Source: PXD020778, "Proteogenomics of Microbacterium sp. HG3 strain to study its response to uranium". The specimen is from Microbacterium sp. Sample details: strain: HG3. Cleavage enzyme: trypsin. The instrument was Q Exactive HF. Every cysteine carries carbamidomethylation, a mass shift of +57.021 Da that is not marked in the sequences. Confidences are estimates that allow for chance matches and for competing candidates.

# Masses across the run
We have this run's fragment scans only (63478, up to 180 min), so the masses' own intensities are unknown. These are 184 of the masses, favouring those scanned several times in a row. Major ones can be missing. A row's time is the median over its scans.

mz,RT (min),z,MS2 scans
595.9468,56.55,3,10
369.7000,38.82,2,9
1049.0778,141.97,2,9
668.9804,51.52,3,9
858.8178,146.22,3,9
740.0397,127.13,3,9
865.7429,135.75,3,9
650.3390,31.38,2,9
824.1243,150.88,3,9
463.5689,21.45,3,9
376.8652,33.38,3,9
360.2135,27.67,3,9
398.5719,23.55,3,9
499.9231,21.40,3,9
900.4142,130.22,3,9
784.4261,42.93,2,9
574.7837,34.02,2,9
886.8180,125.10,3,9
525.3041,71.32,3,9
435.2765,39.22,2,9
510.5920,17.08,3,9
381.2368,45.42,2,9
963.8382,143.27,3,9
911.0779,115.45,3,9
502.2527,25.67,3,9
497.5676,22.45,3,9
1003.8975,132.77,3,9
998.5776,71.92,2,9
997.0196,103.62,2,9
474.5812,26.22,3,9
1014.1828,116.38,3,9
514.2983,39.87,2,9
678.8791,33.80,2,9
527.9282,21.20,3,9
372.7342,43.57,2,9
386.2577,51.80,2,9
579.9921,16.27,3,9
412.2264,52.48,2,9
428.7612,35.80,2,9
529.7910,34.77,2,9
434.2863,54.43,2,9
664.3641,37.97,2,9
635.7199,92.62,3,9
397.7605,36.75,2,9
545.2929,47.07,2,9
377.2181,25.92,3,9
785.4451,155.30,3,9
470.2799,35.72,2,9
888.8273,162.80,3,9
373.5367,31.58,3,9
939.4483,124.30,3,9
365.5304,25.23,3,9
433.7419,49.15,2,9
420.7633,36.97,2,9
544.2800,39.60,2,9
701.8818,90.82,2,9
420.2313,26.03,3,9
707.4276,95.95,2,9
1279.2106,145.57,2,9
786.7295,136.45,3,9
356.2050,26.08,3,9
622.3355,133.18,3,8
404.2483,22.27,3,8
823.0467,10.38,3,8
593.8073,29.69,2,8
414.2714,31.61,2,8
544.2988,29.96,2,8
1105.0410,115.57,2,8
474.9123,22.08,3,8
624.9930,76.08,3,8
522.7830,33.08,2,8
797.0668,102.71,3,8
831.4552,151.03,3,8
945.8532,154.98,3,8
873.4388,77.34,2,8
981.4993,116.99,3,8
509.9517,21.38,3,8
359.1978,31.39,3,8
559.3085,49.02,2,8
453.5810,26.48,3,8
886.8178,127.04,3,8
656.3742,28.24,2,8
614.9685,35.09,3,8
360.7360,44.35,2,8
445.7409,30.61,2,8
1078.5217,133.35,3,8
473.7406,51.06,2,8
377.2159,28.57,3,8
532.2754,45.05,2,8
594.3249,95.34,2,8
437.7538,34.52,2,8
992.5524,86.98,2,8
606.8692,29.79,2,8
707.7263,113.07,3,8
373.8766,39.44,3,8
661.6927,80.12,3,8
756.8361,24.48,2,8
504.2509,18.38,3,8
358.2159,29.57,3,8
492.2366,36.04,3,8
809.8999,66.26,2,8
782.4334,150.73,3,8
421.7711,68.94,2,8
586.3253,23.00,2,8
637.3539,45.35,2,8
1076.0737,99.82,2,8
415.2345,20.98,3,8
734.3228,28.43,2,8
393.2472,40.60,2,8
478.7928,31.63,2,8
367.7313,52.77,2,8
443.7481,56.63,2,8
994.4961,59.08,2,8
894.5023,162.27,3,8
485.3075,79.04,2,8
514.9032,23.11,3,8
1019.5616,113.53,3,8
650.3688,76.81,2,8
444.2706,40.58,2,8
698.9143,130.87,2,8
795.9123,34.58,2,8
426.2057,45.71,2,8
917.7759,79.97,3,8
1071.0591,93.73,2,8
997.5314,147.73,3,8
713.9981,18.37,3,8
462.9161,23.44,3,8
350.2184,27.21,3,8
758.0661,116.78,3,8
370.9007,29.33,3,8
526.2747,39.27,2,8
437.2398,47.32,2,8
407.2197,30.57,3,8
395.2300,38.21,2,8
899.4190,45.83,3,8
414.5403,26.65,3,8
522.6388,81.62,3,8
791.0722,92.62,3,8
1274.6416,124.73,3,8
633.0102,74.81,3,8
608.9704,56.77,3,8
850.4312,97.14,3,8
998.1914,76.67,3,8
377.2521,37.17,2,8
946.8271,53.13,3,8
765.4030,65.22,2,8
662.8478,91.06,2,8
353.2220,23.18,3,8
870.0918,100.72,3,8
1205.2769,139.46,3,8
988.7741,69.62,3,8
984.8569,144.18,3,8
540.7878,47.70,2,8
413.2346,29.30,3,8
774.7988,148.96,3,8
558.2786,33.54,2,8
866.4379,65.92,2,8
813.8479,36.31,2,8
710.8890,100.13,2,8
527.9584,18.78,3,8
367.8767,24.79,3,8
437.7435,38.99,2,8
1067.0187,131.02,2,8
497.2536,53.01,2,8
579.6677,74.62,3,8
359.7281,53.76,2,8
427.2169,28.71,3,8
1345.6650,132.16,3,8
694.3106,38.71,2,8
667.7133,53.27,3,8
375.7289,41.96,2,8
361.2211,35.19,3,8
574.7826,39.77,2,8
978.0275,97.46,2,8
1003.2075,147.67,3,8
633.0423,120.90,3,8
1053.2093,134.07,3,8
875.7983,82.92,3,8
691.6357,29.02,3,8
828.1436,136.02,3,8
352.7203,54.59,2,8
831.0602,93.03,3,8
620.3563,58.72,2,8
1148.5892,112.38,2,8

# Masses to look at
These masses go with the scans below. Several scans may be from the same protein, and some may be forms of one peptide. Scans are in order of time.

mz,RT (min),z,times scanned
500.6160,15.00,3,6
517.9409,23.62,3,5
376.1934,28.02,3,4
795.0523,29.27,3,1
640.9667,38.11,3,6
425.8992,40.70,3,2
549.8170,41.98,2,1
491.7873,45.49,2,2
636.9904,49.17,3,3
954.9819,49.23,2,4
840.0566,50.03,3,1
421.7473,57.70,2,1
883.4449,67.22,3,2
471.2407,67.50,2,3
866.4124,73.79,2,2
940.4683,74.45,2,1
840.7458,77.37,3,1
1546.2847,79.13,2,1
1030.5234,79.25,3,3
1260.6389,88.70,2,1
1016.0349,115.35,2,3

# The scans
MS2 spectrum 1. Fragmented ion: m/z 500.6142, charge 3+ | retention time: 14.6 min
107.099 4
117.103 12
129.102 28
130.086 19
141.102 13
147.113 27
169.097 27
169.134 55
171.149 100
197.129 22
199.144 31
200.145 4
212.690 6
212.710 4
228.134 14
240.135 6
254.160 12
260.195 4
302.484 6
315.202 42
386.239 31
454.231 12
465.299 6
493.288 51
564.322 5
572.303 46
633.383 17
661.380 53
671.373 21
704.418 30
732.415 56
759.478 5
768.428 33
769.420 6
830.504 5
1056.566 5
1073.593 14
Sequence: PRPAAPAAPVADAPAK
Estimated confidence: 99%
Competing matches: none
Peak labels: {"129.102": "y1-18", "130.086": "y1-17", "141.102": "int PA-28", "147.113": "y1", "169.097": "int PA", "169.134": "int PV-28", "197.129": "int PV", "240.135": "int PAA", "254.160": "b2", "315.202": "y3", "386.239": "y4", "454.231": "int PVADA", "493.288": "b5", "572.303": "y6", "633.383": "a7", "661.380": "b7", "671.373": "y7", "704.418": "a8", "732.415": "b8", "768.428": "y8"}

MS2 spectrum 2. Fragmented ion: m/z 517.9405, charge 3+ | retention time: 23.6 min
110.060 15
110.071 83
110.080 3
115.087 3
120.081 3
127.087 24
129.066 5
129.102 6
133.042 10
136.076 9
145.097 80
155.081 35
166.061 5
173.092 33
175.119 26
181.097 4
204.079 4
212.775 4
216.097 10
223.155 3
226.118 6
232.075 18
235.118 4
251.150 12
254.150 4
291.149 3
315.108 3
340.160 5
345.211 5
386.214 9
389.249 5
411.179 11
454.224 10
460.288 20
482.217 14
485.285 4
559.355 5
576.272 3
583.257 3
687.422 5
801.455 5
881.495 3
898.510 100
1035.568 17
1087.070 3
Sequence: ATACIHPNQVATIR
Estimated confidence: 99%
Competing matches: none
Peak labels: {"110.071": "Imm-H", "133.042": "Imm-C(cam)", "145.097": "a2", "155.081": "b2-18", "173.092": "b2", "175.119": "y1", "204.079": "int AC-28", "223.155": "int IH-28", "226.118": "b3-18", "232.075": "int AC", "235.118": "int HP", "251.150": "int IH", "340.160": "int PNQ", "389.249": "y3", "411.179": "int CIH", "460.288": "y4", "482.217": "int ACIH", "559.355": "y5", "801.455": "y7", "898.510": "y8", "1035.568": "y9"}

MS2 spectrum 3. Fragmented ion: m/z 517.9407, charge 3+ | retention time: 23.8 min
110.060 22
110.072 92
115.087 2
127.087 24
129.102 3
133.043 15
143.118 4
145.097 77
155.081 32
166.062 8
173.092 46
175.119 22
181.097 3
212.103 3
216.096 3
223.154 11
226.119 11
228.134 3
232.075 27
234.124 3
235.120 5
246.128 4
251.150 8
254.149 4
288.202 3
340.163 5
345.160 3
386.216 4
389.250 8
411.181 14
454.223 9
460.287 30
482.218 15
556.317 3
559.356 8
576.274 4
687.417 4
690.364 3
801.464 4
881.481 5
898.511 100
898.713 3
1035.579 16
Same precursor as scan 2 and at about the same time. Recurring here: scan 2's b2, y1, y3, y4, y5, y7, y8 and y9.
Sequence: ATACIHPNQVATIR
Estimated confidence: 99%
Competing matches: none
Peak labels: {"110.072": "Imm-H", "133.043": "Imm-C(cam)", "145.097": "a2", "155.081": "b2-18", "173.092": "b2", "175.119": "y1", "212.103": "int PN", "223.154": "int IH-28", "226.119": "b3-18", "228.134": "int QV", "232.075": "int AC", "235.120": "int HP", "251.150": "int IH", "288.202": "y2", "340.163": "int PNQ", "345.160": "int ACI", "389.250": "y3", "411.181": "int CIH", "460.287": "y4", "482.218": "int ACIH", "559.356": "y5", "687.417": "y6", "690.364": "y12^2", "801.464": "y7", "881.481": "y8-17", "898.511": "y8", "1035.579": "y9"}

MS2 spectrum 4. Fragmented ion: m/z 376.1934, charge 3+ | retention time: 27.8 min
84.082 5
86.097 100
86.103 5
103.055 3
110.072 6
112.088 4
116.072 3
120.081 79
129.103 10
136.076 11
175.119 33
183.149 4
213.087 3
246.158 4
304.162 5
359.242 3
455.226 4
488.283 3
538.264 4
Sequence: HFAADPELAR
Estimated confidence: 65%
Competing matches: FGRLDAYER, 15%; anything else, 20%
More than one peptide fits the precursor and some of the fragments.
Source protein: a variant or close relative of TetR/AcrR family transcriptional regulator (NMQ05_05460, A0ACD4B910, Microbacterium maritypicum), if the peptide is right
Peak labels, assuming the first: {"86.097": "Imm-L/I", "110.072": "Imm-H", "112.088": "Imm-R-17", "120.081": "Imm-F", "175.119": "y1", "213.087": "int DP", "246.158": "y2", "359.242": "y3", "488.283": "y4"}

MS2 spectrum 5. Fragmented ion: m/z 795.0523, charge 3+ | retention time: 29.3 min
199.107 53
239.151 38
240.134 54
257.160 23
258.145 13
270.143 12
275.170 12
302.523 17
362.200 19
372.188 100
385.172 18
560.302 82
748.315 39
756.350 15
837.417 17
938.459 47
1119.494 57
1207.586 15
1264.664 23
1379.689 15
Sequence: KQDPATDTFDPTKTNYPTSQK
Estimated confidence: 99%
Competing matches: none
Peak labels: {"199.107": "int PT", "239.151": "b2-18", "240.134": "b2-17", "257.160": "b2", "258.145": "y2-17", "270.143": "int PAT", "275.170": "y2", "362.200": "y3", "372.188": "b3", "385.172": "int DPAT", "560.302": "y5", "756.350": "b7", "837.417": "y7", "938.459": "y8", "1119.494": "b10", "1264.664": "y11", "1379.689": "y12"}

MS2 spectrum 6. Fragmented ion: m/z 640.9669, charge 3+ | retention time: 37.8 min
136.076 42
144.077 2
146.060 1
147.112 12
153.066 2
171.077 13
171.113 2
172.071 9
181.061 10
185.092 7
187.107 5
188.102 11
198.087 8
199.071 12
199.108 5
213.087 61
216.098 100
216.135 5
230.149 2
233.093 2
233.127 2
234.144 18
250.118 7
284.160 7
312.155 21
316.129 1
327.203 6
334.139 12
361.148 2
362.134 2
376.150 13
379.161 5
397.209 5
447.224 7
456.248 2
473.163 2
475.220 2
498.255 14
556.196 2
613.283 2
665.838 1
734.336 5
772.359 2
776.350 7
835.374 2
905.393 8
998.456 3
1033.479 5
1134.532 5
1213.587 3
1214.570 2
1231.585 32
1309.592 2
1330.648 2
Sequence: TNYPDVPTKEYDTYSK
Estimated confidence: 99%
Competing matches: none
Source protein: Glutamate ABC transporter substrate-binding protein (NMQ05_06635, A0ACD4BA15, Microbacterium maritypicum)
Peak labels: {"136.076": "Imm-Y", "147.112": "y1", "185.092": "int PD-28", "188.102": "a2", "198.087": "b2-18", "199.071": "b2-17", "199.108": "y3^2", "213.087": "int PD", "216.098": "b2", "216.135": "y2-18", "230.149": "int TK", "234.144": "y2", "312.155": "int PDV", "327.203": "int PTK", "361.148": "b3-18", "362.134": "b3-17", "376.150": "int YPD", "379.161": "b3", "397.209": "y3", "456.248": "int PTKE", "475.220": "int YPDV", "498.255": "y4", "613.283": "y5", "665.838": "y11^2", "734.336": "int PTKEYD", "776.350": "y6", "835.374": "b14-18^2", "905.393": "y7", "1033.479": "y8", "1134.532": "y9", "1213.587": "y10-18", "1214.570": "y10-17", "1231.585": "y10", "1330.648": "y11"}

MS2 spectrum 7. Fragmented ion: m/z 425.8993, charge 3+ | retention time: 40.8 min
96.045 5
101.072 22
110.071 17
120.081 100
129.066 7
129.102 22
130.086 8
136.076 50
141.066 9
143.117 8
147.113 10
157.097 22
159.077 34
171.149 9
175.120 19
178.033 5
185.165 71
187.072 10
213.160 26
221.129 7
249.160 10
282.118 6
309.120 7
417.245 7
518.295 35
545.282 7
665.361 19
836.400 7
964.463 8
Sequence: IVVGAGFSGHGFK
Estimated confidence: 90%
Competing matches: none
Source protein: FAD-dependent oxidoreductase (F6W70_14255, A0AAD3X357, Microbacterium maritypicum)
Peak labels: {"101.072": "int GA-28", "110.071": "Imm-H", "120.081": "Imm-F", "129.066": "int GA", "129.102": "y1-18", "130.086": "y1-17", "147.113": "y1", "157.097": "int VG", "185.165": "a2", "213.160": "b2", "282.118": "int SGH", "545.282": "y5", "836.400": "y8", "964.463": "y10"}

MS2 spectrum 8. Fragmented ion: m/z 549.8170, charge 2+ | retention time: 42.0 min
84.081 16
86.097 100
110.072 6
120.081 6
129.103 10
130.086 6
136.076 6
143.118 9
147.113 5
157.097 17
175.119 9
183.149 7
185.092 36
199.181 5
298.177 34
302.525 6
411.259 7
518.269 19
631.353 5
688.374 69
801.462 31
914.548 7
Sequence: SPLIGIGQSAR
Estimated confidence: 99%
Competing matches: none
Source protein: ATP-dependent helicase (F6W70_02595, A0AAD3X352, Microbacterium maritypicum)
Peak labels: {"86.097": "Imm-L/I", "157.097": "a2", "175.119": "y1", "185.092": "b2", "298.177": "b3", "411.259": "b4", "518.269": "y5", "631.353": "y6", "688.374": "y7", "801.462": "y8", "914.548": "y9"}

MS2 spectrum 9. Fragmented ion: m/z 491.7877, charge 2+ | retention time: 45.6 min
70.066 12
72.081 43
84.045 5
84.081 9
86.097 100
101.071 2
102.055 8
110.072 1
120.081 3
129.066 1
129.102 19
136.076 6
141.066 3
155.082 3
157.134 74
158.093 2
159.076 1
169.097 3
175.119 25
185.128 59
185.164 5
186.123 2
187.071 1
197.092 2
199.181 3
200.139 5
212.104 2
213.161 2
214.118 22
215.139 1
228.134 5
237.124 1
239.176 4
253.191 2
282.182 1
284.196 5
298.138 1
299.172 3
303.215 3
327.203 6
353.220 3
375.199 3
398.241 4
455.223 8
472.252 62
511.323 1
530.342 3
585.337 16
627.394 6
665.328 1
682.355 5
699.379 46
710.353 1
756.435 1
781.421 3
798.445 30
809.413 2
Sequence: ALVNLPAER
Estimated confidence: 99%
Competing matches: none
Peak labels: {"70.066": "Imm-P", "72.081": "Imm-V", "84.045": "Imm-E-18", "86.097": "Imm-L/I", "102.055": "Imm-E", "157.134": "a2", "158.093": "y1-17", "169.097": "int PA", "175.119": "y1", "185.128": "b2", "185.164": "int LV-28", "186.123": "int VN-28", "200.139": "int NL-28", "213.161": "int LV", "214.118": "int VN", "228.134": "int NL", "282.182": "int LPA", "284.196": "b3", "298.138": "int PAE", "327.203": "int LVN", "375.199": "y3", "398.241": "b4", "455.223": "y4-17", "472.252": "y4", "511.323": "b5", "585.337": "y5", "682.355": "y6-17", "699.379": "y6", "781.421": "y7-17", "798.445": "y7"}

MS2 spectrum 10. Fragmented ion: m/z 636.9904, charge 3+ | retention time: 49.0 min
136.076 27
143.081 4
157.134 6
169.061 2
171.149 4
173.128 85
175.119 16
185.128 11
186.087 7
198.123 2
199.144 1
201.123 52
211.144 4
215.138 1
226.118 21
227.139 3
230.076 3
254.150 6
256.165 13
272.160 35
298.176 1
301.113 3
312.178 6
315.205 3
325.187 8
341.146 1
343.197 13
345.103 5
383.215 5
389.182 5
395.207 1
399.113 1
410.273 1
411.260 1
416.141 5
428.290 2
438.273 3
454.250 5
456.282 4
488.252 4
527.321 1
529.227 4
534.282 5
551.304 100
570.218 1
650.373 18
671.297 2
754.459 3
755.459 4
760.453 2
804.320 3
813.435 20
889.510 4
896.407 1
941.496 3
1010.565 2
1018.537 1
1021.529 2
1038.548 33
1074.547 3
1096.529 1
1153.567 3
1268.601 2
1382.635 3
Sequence: SLAALANDDPQYVPAAHR
Estimated confidence: 99%
Competing matches: none
Peak labels: {"136.076": "Imm-Y", "143.081": "int AA", "157.134": "int LA-28", "173.128": "a2", "175.119": "y1", "185.128": "int LA", "186.087": "int AN", "198.123": "int PQ-28", "201.123": "b2", "226.118": "int PQ", "230.076": "int ND", "254.150": "b3-18", "256.165": "int LAA", "272.160": "b3", "301.113": "int AND", "312.178": "y2", "315.205": "a4", "325.187": "b4-18", "341.146": "int DPQ", "343.197": "b4", "345.103": "int NDD", "383.215": "y3", "389.182": "int PQY", "416.141": "int ANDD", "428.290": "a5", "438.273": "b5-18", "454.250": "y4", "456.282": "b5", "488.252": "int PQYV", "527.321": "b6", "534.282": "y5-17", "551.304": "y5", "650.373": "y6", "813.435": "y7", "941.496": "y8", "1021.529": "y9-17", "1038.548": "y9", "1096.529": "b11", "1153.567": "y10", "1268.601": "y11", "1382.635": "y12"}

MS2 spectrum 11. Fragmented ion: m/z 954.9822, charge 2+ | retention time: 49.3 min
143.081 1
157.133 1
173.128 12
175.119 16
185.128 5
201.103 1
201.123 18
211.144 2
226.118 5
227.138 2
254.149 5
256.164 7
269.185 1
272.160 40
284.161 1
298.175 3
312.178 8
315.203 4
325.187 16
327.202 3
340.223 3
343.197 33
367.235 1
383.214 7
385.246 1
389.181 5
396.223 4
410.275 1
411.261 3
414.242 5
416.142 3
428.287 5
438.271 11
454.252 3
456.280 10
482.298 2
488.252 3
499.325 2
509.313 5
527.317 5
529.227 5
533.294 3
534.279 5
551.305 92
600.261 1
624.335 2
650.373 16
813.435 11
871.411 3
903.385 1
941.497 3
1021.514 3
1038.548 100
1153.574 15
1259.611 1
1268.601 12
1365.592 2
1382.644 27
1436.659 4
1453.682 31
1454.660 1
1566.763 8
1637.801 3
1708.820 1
Same neutral mass as scan 10, in a different charge state and at about the same time. Recurring here: scan 10's y5, y6, y7, y8, y9, y10, y11 and y12.
Sequence: SLAALANDDPQYVPAAHR
Estimated confidence: 99%
Competing matches: none
Peak labels: {"143.081": "int AA", "157.133": "int LA-28", "173.128": "a2", "175.119": "y1", "185.128": "int LA", "201.123": "b2", "226.118": "int PQ", "254.149": "b3-18", "256.164": "int LAA", "272.160": "b3", "312.178": "y2", "315.203": "a4", "325.187": "b4-18", "327.202": "int AALA", "343.197": "b4", "383.214": "y3", "389.181": "int PQY", "416.142": "int ANDD", "428.287": "a5", "438.271": "b5-18", "454.252": "y4", "456.280": "b5", "488.252": "int PQYV", "499.325": "a6", "509.313": "b6-18", "527.317": "b6", "534.279": "y5-17", "551.305": "y5", "624.335": "b7-17", "650.373": "y6", "813.435": "y7", "871.411": "b9", "941.497": "y8", "1021.514": "y9-17", "1038.548": "y9", "1153.574": "y10", "1268.601": "y11", "1382.644": "y12", "1436.659": "y13-17", "1453.682": "y13", "1566.763": "y14", "1637.801": "y15"}

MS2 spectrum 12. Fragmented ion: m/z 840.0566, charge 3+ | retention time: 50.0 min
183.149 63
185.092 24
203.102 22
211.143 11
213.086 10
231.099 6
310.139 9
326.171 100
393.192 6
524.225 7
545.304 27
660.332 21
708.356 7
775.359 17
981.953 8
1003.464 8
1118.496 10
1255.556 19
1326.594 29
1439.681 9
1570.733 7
Sequence: ETPIDPGTHMIAHDDLDDATTPR
Estimated confidence: 99%
Competing matches: none
Peak labels: {"183.149": "int PI-28", "203.102": "a2", "211.143": "int PI", "213.086": "b2-18", "231.099": "b2", "310.139": "b3-18", "326.171": "int PID", "545.304": "y5", "660.332": "y6", "775.359": "y7", "981.953": "y18^2", "1003.464": "y9", "1118.496": "y10", "1255.556": "y11", "1326.594": "y12", "1439.681": "y13"}

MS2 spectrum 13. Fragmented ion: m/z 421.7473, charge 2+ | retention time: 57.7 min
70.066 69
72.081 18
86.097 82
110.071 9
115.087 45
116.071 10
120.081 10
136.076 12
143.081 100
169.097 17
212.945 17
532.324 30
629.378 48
Sequence: AAAPFRLP
Estimated confidence: 99%
Competing matches: none
Source protein: FAD-dependent oxidoreductase (F6W70_14255, A0AAD3X357, Microbacterium maritypicum)
Peak labels: {"70.066": "Imm-P", "86.097": "Imm-L/I", "115.087": "a2", "116.071": "y1", "120.081": "Imm-F", "143.081": "b2", "169.097": "int AP", "532.324": "y4", "629.378": "y5"}

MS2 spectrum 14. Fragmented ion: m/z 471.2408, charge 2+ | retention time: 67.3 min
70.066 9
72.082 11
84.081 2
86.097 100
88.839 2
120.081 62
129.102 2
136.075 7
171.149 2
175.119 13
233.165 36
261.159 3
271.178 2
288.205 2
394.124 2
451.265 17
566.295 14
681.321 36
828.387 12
Sequence: LFDDYLR
Estimated confidence: 99%
Competing matches: none
Source protein: TetR/AcrR family transcriptional regulator (NMQ05_05460, A0ACD4B910, Microbacterium maritypicum)
Peak labels: {"86.097": "Imm-L/I", "120.081": "Imm-F", "136.075": "Imm-Y", "175.119": "y1", "233.165": "a2", "261.159": "b2", "271.178": "y2-17", "288.205": "y2", "394.124": "int DDY", "451.265": "y3", "566.295": "y4", "681.321": "y5", "828.387": "y6"}

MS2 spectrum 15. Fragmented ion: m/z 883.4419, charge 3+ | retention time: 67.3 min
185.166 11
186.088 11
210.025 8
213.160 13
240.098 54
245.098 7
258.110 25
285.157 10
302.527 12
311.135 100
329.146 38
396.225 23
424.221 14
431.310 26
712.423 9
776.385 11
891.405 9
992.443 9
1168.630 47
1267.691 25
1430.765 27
Sequence: EQAIVNGDIDYYVGTYSITDKRK
Estimated confidence: 90%
Competing matches: none
Source protein: Glutamate ABC transporter substrate-binding protein (NMQ05_06635, A0ACD4BA15, Microbacterium maritypicum)
Peak labels: {"185.166": "int IV-28", "213.160": "int IV", "240.098": "b2-18", "258.110": "b2", "311.135": "b3-18", "329.146": "b3", "424.221": "b4-18", "431.310": "y3", "1168.630": "y10", "1267.691": "y11", "1430.765": "y12"}

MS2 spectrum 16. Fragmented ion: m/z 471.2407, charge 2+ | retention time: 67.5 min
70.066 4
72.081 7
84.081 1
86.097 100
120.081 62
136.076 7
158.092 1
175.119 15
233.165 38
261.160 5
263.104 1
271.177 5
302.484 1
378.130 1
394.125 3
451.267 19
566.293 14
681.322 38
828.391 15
Same precursor as scan 14 and at about the same time. Shared peaks include that scan's b2, y1, y3, y4, y5 and y6.
Sequence: LFDDYLR
Estimated confidence: 99%
Competing matches: none
Source protein: TetR/AcrR family transcriptional regulator (NMQ05_05460, A0ACD4B910, Microbacterium maritypicum)
Peak labels: {"86.097": "Imm-L/I", "120.081": "Imm-F", "136.076": "Imm-Y", "158.092": "y1-17", "175.119": "y1", "233.165": "a2", "261.160": "b2", "263.104": "int FD", "271.177": "y2-17", "378.130": "int FDD", "394.125": "int DDY", "451.267": "y3", "566.293": "y4", "681.322": "y5", "828.391": "y6"}

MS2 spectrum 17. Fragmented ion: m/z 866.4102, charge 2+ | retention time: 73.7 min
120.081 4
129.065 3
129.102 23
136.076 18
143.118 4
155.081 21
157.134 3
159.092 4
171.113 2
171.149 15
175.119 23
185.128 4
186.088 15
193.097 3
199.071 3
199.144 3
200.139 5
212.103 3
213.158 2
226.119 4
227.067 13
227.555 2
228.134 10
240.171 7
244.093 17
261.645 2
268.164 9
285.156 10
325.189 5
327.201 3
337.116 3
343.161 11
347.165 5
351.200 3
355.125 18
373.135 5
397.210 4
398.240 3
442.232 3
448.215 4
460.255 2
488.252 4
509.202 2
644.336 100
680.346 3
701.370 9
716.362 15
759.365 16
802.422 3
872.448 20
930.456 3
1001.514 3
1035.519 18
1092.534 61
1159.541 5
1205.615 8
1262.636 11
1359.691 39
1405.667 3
Sequence: EDQPGLGYLDPVTGDR
Estimated confidence: 99%
Competing matches: none
Source protein: Glutamate ABC transporter substrate-binding protein (NMQ05_06635, A0ACD4BA15, Microbacterium maritypicum)
Peak labels: {"136.076": "Imm-Y", "143.118": "int GL-28", "155.081": "int PG", "171.113": "int GL", "175.119": "y1", "226.119": "int QP", "227.067": "b2-18", "228.134": "int GLG", "244.093": "int DQ", "268.164": "int PGL", "325.189": "int PGLG", "347.165": "y3", "355.125": "b3-18", "373.135": "b3", "448.215": "y4", "488.252": "int PGLGY", "509.202": "b5-18", "644.336": "y6", "680.346": "y13^2", "759.365": "y7", "872.448": "y8", "1035.519": "y9", "1092.534": "y10", "1205.615": "y11", "1262.636": "y12", "1359.691": "y13"}
Probably co-isolated: VVDGAVAAAVDRSELAAAQTPQGFPR, charge 3, m/z 866.12; its peaks: b2 199.144, b5 442.232, y6 701.370, y7 802.422, y9 1001.514

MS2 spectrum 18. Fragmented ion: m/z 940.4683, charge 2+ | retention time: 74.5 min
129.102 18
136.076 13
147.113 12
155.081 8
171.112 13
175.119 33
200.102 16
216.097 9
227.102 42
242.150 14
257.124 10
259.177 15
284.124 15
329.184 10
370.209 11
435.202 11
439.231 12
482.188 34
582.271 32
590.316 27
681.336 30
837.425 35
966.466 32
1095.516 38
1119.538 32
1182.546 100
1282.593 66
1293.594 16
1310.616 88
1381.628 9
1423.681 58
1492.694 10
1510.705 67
Sequence: LGAQSLQSEEGVVFMER
Estimated confidence: 99%
Competing matches: none
Source protein: RNA polymerase-binding protein RbpA (NMQ05_09140, A0ACD4BAW0, Microbacterium maritypicum)
Peak labels: {"171.112": "b2", "175.119": "y1", "200.102": "int AQ", "216.097": "int QS", "242.150": "b3", "257.124": "int GAQ", "329.184": "int QSL", "370.209": "b4", "435.202": "y3", "439.231": "b5-18", "582.271": "y4", "681.336": "y5", "837.425": "y7", "966.466": "y8", "1095.516": "y9", "1182.546": "y10", "1293.594": "y11-17", "1310.616": "y11", "1423.681": "y12", "1492.694": "y13-18", "1510.705": "y13"}

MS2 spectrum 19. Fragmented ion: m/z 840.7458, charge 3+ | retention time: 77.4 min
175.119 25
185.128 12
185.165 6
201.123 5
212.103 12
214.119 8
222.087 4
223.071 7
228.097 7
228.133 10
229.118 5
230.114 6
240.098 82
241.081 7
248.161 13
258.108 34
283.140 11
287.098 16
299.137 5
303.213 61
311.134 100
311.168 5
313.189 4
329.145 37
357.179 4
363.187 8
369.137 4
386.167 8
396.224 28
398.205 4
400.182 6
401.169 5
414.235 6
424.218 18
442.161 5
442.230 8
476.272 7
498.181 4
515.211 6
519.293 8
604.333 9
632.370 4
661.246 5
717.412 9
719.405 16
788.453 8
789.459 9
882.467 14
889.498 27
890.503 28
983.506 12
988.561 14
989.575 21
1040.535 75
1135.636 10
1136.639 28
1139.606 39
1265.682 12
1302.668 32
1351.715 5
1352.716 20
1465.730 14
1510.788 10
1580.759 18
Compared with scan 15, this peptide measures about 128.09 Da lighter. Recurring here: scan 15's b2 and b3. Moved by the same mass: scan 15's y3 to 303.213 (y2 here), y10 to 1040.535 (y9 here), y11 to 1139.606 (y10 here), y12 to 1302.668 (y11 here).
Sequence: EQAIVNGDIDYYVGTYSITDKR
Estimated confidence: 99%
Competing matches: none
Source protein: Glutamate ABC transporter substrate-binding protein (NMQ05_06635, A0ACD4BA15, Microbacterium maritypicum)
Peak labels: {"175.119": "y1", "185.128": "int AI", "201.123": "int SI", "214.119": "int VN", "229.118": "int DI", "230.114": "a2", "240.098": "b2-18", "241.081": "b2-17", "258.108": "b2", "287.098": "int NGD", "303.213": "y2", "311.134": "b3-18", "313.189": "int QAI", "329.145": "b3", "386.167": "int VNGD", "400.182": "int NGDI", "401.169": "int GDID", "414.235": "a4", "424.218": "b4-18", "442.161": "int DYY", "442.230": "b4", "519.293": "y4", "632.370": "y5", "719.405": "y6", "882.467": "y7", "983.506": "y8", "1040.535": "y9", "1139.606": "y10", "1302.668": "y11", "1465.730": "y12", "1580.759": "y13"}
Probably co-isolated: VAGTSEFVTAIQLDTK, charge 2, m/z 840.45; its peaks: b3 228.133, y2 248.161, y3 363.187, y4 476.272, y5 604.333, y6 717.412, y7 788.453, y8 889.498, y9 988.561, y10 1135.636, y12 1351.715

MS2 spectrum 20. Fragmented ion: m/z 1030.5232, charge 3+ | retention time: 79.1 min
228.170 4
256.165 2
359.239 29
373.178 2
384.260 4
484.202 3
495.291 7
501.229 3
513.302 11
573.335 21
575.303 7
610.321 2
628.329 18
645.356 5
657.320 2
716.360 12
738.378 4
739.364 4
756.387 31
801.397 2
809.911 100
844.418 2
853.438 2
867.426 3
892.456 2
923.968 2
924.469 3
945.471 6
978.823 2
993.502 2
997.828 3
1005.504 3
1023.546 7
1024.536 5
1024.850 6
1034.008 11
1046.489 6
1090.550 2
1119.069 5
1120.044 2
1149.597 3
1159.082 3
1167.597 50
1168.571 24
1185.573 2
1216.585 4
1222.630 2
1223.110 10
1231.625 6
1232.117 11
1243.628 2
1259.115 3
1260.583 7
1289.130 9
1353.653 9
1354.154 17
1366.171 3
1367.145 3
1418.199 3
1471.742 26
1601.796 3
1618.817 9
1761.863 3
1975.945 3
Sequence: VGVKEDQPGLGYLDPVTGDRTGFDVDIAR
Estimated confidence: 99%
Competing matches: none
Source protein: Glutamate ABC transporter substrate-binding protein (NMQ05_06635, A0ACD4BA15, Microbacterium maritypicum)
Peak labels: {"228.170": "a3", "256.165": "b3", "359.239": "y3", "384.260": "b4", "495.291": "b5-18", "501.229": "int KEDQ", "513.302": "b5", "573.335": "y5", "575.303": "y10^2", "610.321": "b6-18", "628.329": "b6", "738.378": "b7-18", "739.364": "b7-17", "756.387": "b7", "801.397": "y15-17^2", "809.911": "y15^2", "853.438": "b8", "867.426": "y16^2", "892.456": "y8", "923.968": "y17^2", "924.469": "y17^2 13C", "945.471": "y26^3", "993.502": "y9", "1005.504": "y18^2", "1023.546": "b10", "1024.850": "precursor-17^3", "1034.008": "y19^2", "1090.550": "y20^2", "1119.069": "y21^2", "1149.597": "y10", "1159.082": "y22-17^2", "1167.597": "y22^2", "1223.110": "y23-17^2", "1231.625": "y23^2", "1232.117": "y23^2 13C", "1243.628": "b12", "1259.115": "b24^2", "1289.130": "y24^2", "1353.653": "y25^2", "1354.154": "y25^2 13C", "1366.171": "b26^2", "1471.742": "b14", "1601.796": "y15-17", "1618.817": "y15"}

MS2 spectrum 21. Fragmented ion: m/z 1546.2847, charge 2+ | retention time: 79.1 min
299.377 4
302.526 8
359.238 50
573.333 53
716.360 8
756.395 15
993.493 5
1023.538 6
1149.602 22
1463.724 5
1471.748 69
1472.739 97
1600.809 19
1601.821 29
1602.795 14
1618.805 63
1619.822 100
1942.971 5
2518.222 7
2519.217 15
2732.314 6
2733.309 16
Sequence: VGVKEDQPGLGYLDPVTGDRTGFDVDIAR selected as M+2
Estimated confidence: 90%
Competing matches: none
Source protein: Glutamate ABC transporter substrate-binding protein (NMQ05_06635, A0ACD4BA15, Microbacterium maritypicum)
Peak labels: {"359.238": "y3", "573.333": "y5", "756.395": "b7", "993.493": "y9", "1023.538": "b10", "1149.602": "y10", "1471.748": "b14", "1472.739": "b14 13C", "1600.809": "y15-18", "1601.821": "y15-17", "1618.805": "y15", "1619.822": "y15 13C"}

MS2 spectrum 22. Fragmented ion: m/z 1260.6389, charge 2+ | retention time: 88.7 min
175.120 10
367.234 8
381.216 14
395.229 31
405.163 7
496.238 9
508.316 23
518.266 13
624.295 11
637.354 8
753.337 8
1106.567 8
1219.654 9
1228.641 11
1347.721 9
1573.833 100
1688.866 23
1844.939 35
Sequence: WM(+15.99)AASLGVDPEKIEFQAIASANR
Estimated confidence: 90%
Competing matches: none
Source protein: Glutamate ABC transporter substrate-binding protein (NMQ05_06635, A0ACD4BA15, Microbacterium maritypicum)
Peak labels: {"175.120": "y1", "405.163": "b3", "518.266": "y5", "1106.567": "y10", "1219.654": "y11", "1228.641": "precursor-64^2", "1347.721": "y12", "1573.833": "y14", "1688.866": "y15", "1844.939": "y17"}

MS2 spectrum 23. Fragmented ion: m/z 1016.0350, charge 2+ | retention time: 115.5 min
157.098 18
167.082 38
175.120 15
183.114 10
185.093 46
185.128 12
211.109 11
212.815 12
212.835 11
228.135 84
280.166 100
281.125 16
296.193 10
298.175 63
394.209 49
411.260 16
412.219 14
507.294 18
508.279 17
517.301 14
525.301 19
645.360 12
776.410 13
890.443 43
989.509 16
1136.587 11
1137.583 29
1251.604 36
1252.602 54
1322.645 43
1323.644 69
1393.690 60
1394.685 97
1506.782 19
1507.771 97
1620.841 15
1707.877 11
Sequence: INPSILAADFVNMQADLAK
Estimated confidence: 99%
Competing matches: none
Peak labels: {"211.109": "b2-17", "228.135": "b2", "280.166": "int PSI-18", "298.175": "int PSI", "394.209": "b4-18", "411.260": "int PSIL", "412.219": "b4", "507.294": "b5-18", "508.279": "b5-17", "517.301": "y5", "525.301": "b5", "645.360": "y6", "776.410": "y7", "890.443": "y8", "989.509": "y9", "1136.587": "y10", "1251.604": "y11", "1252.602": "y11 13C", "1322.645": "y12", "1323.644": "y12 13C", "1393.690": "y13", "1394.685": "y13 13C", "1506.782": "y14"}

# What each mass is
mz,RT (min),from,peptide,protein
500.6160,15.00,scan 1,PRPAAPAAPVADAPAK,-
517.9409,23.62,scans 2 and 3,ATACIHPNQVATIR,-
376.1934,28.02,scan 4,HFAADPELAR (uncertain),"a variant or close relative of TetR/AcrR family transcriptional regulator (A0ACD4B910), if the peptide is right"
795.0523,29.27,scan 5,KQDPATDTFDPTKTNYPTSQK,-
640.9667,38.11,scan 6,TNYPDVPTKEYDTYSK,Glutamate ABC transporter substrate-binding protein (A0ACD4BA15)
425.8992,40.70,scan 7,IVVGAGFSGHGFK,FAD-dependent oxidoreductase (A0AAD3X357)
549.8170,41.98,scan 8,SPLIGIGQSAR,ATP-dependent helicase (A0AAD3X352)
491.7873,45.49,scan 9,ALVNLPAER,-
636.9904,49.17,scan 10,SLAALANDDPQYVPAAHR,-
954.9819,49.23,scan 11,SLAALANDDPQYVPAAHR,-
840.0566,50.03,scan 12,ETPIDPGTHMIAHDDLDDATTPR,-
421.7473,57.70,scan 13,AAAPFRLP,FAD-dependent oxidoreductase (A0AAD3X357)
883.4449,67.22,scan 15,EQAIVNGDIDYYVGTYSITDKRK,Glutamate ABC transporter substrate-binding protein (A0ACD4BA15)
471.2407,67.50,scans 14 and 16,LFDDYLR,TetR/AcrR family transcriptional regulator (A0ACD4B910)
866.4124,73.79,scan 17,EDQPGLGYLDPVTGDR,Glutamate ABC transporter substrate-binding protein (A0ACD4BA15)
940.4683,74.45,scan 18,LGAQSLQSEEGVVFMER,RNA polymerase-binding protein RbpA (A0ACD4BAW0)
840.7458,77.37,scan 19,EQAIVNGDIDYYVGTYSITDKR,Glutamate ABC transporter substrate-binding protein (A0ACD4BA15)
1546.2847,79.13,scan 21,VGVKEDQPGLGYLDPVTGDRTGFDVDIAR selected as M+2,Glutamate ABC transporter substrate-binding protein (A0ACD4BA15)
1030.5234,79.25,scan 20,VGVKEDQPGLGYLDPVTGDRTGFDVDIAR,Glutamate ABC transporter substrate-binding protein (A0ACD4BA15)
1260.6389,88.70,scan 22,WM(+15.99)AASLGVDPEKIEFQAIASANR,Glutamate ABC transporter substrate-binding protein (A0ACD4BA15)
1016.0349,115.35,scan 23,INPSILAADFVNMQADLAK,-

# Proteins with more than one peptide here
- Scans 6, 15, 17, 19, 20, 21 and 22: 6 peptides of Glutamate ABC transporter substrate-binding protein (NMQ05_06635, A0ACD4BA15, Microbacterium maritypicum). These scans cover residues 73-147 and 197-212 of its 305 residues.
- Scans 7 and 13: 2 peptides of FAD-dependent oxidoreductase (F6W70_14255, A0AAD3X357, Microbacterium maritypicum). These scans cover residues 322-334 and 354-361 of its 361 residues.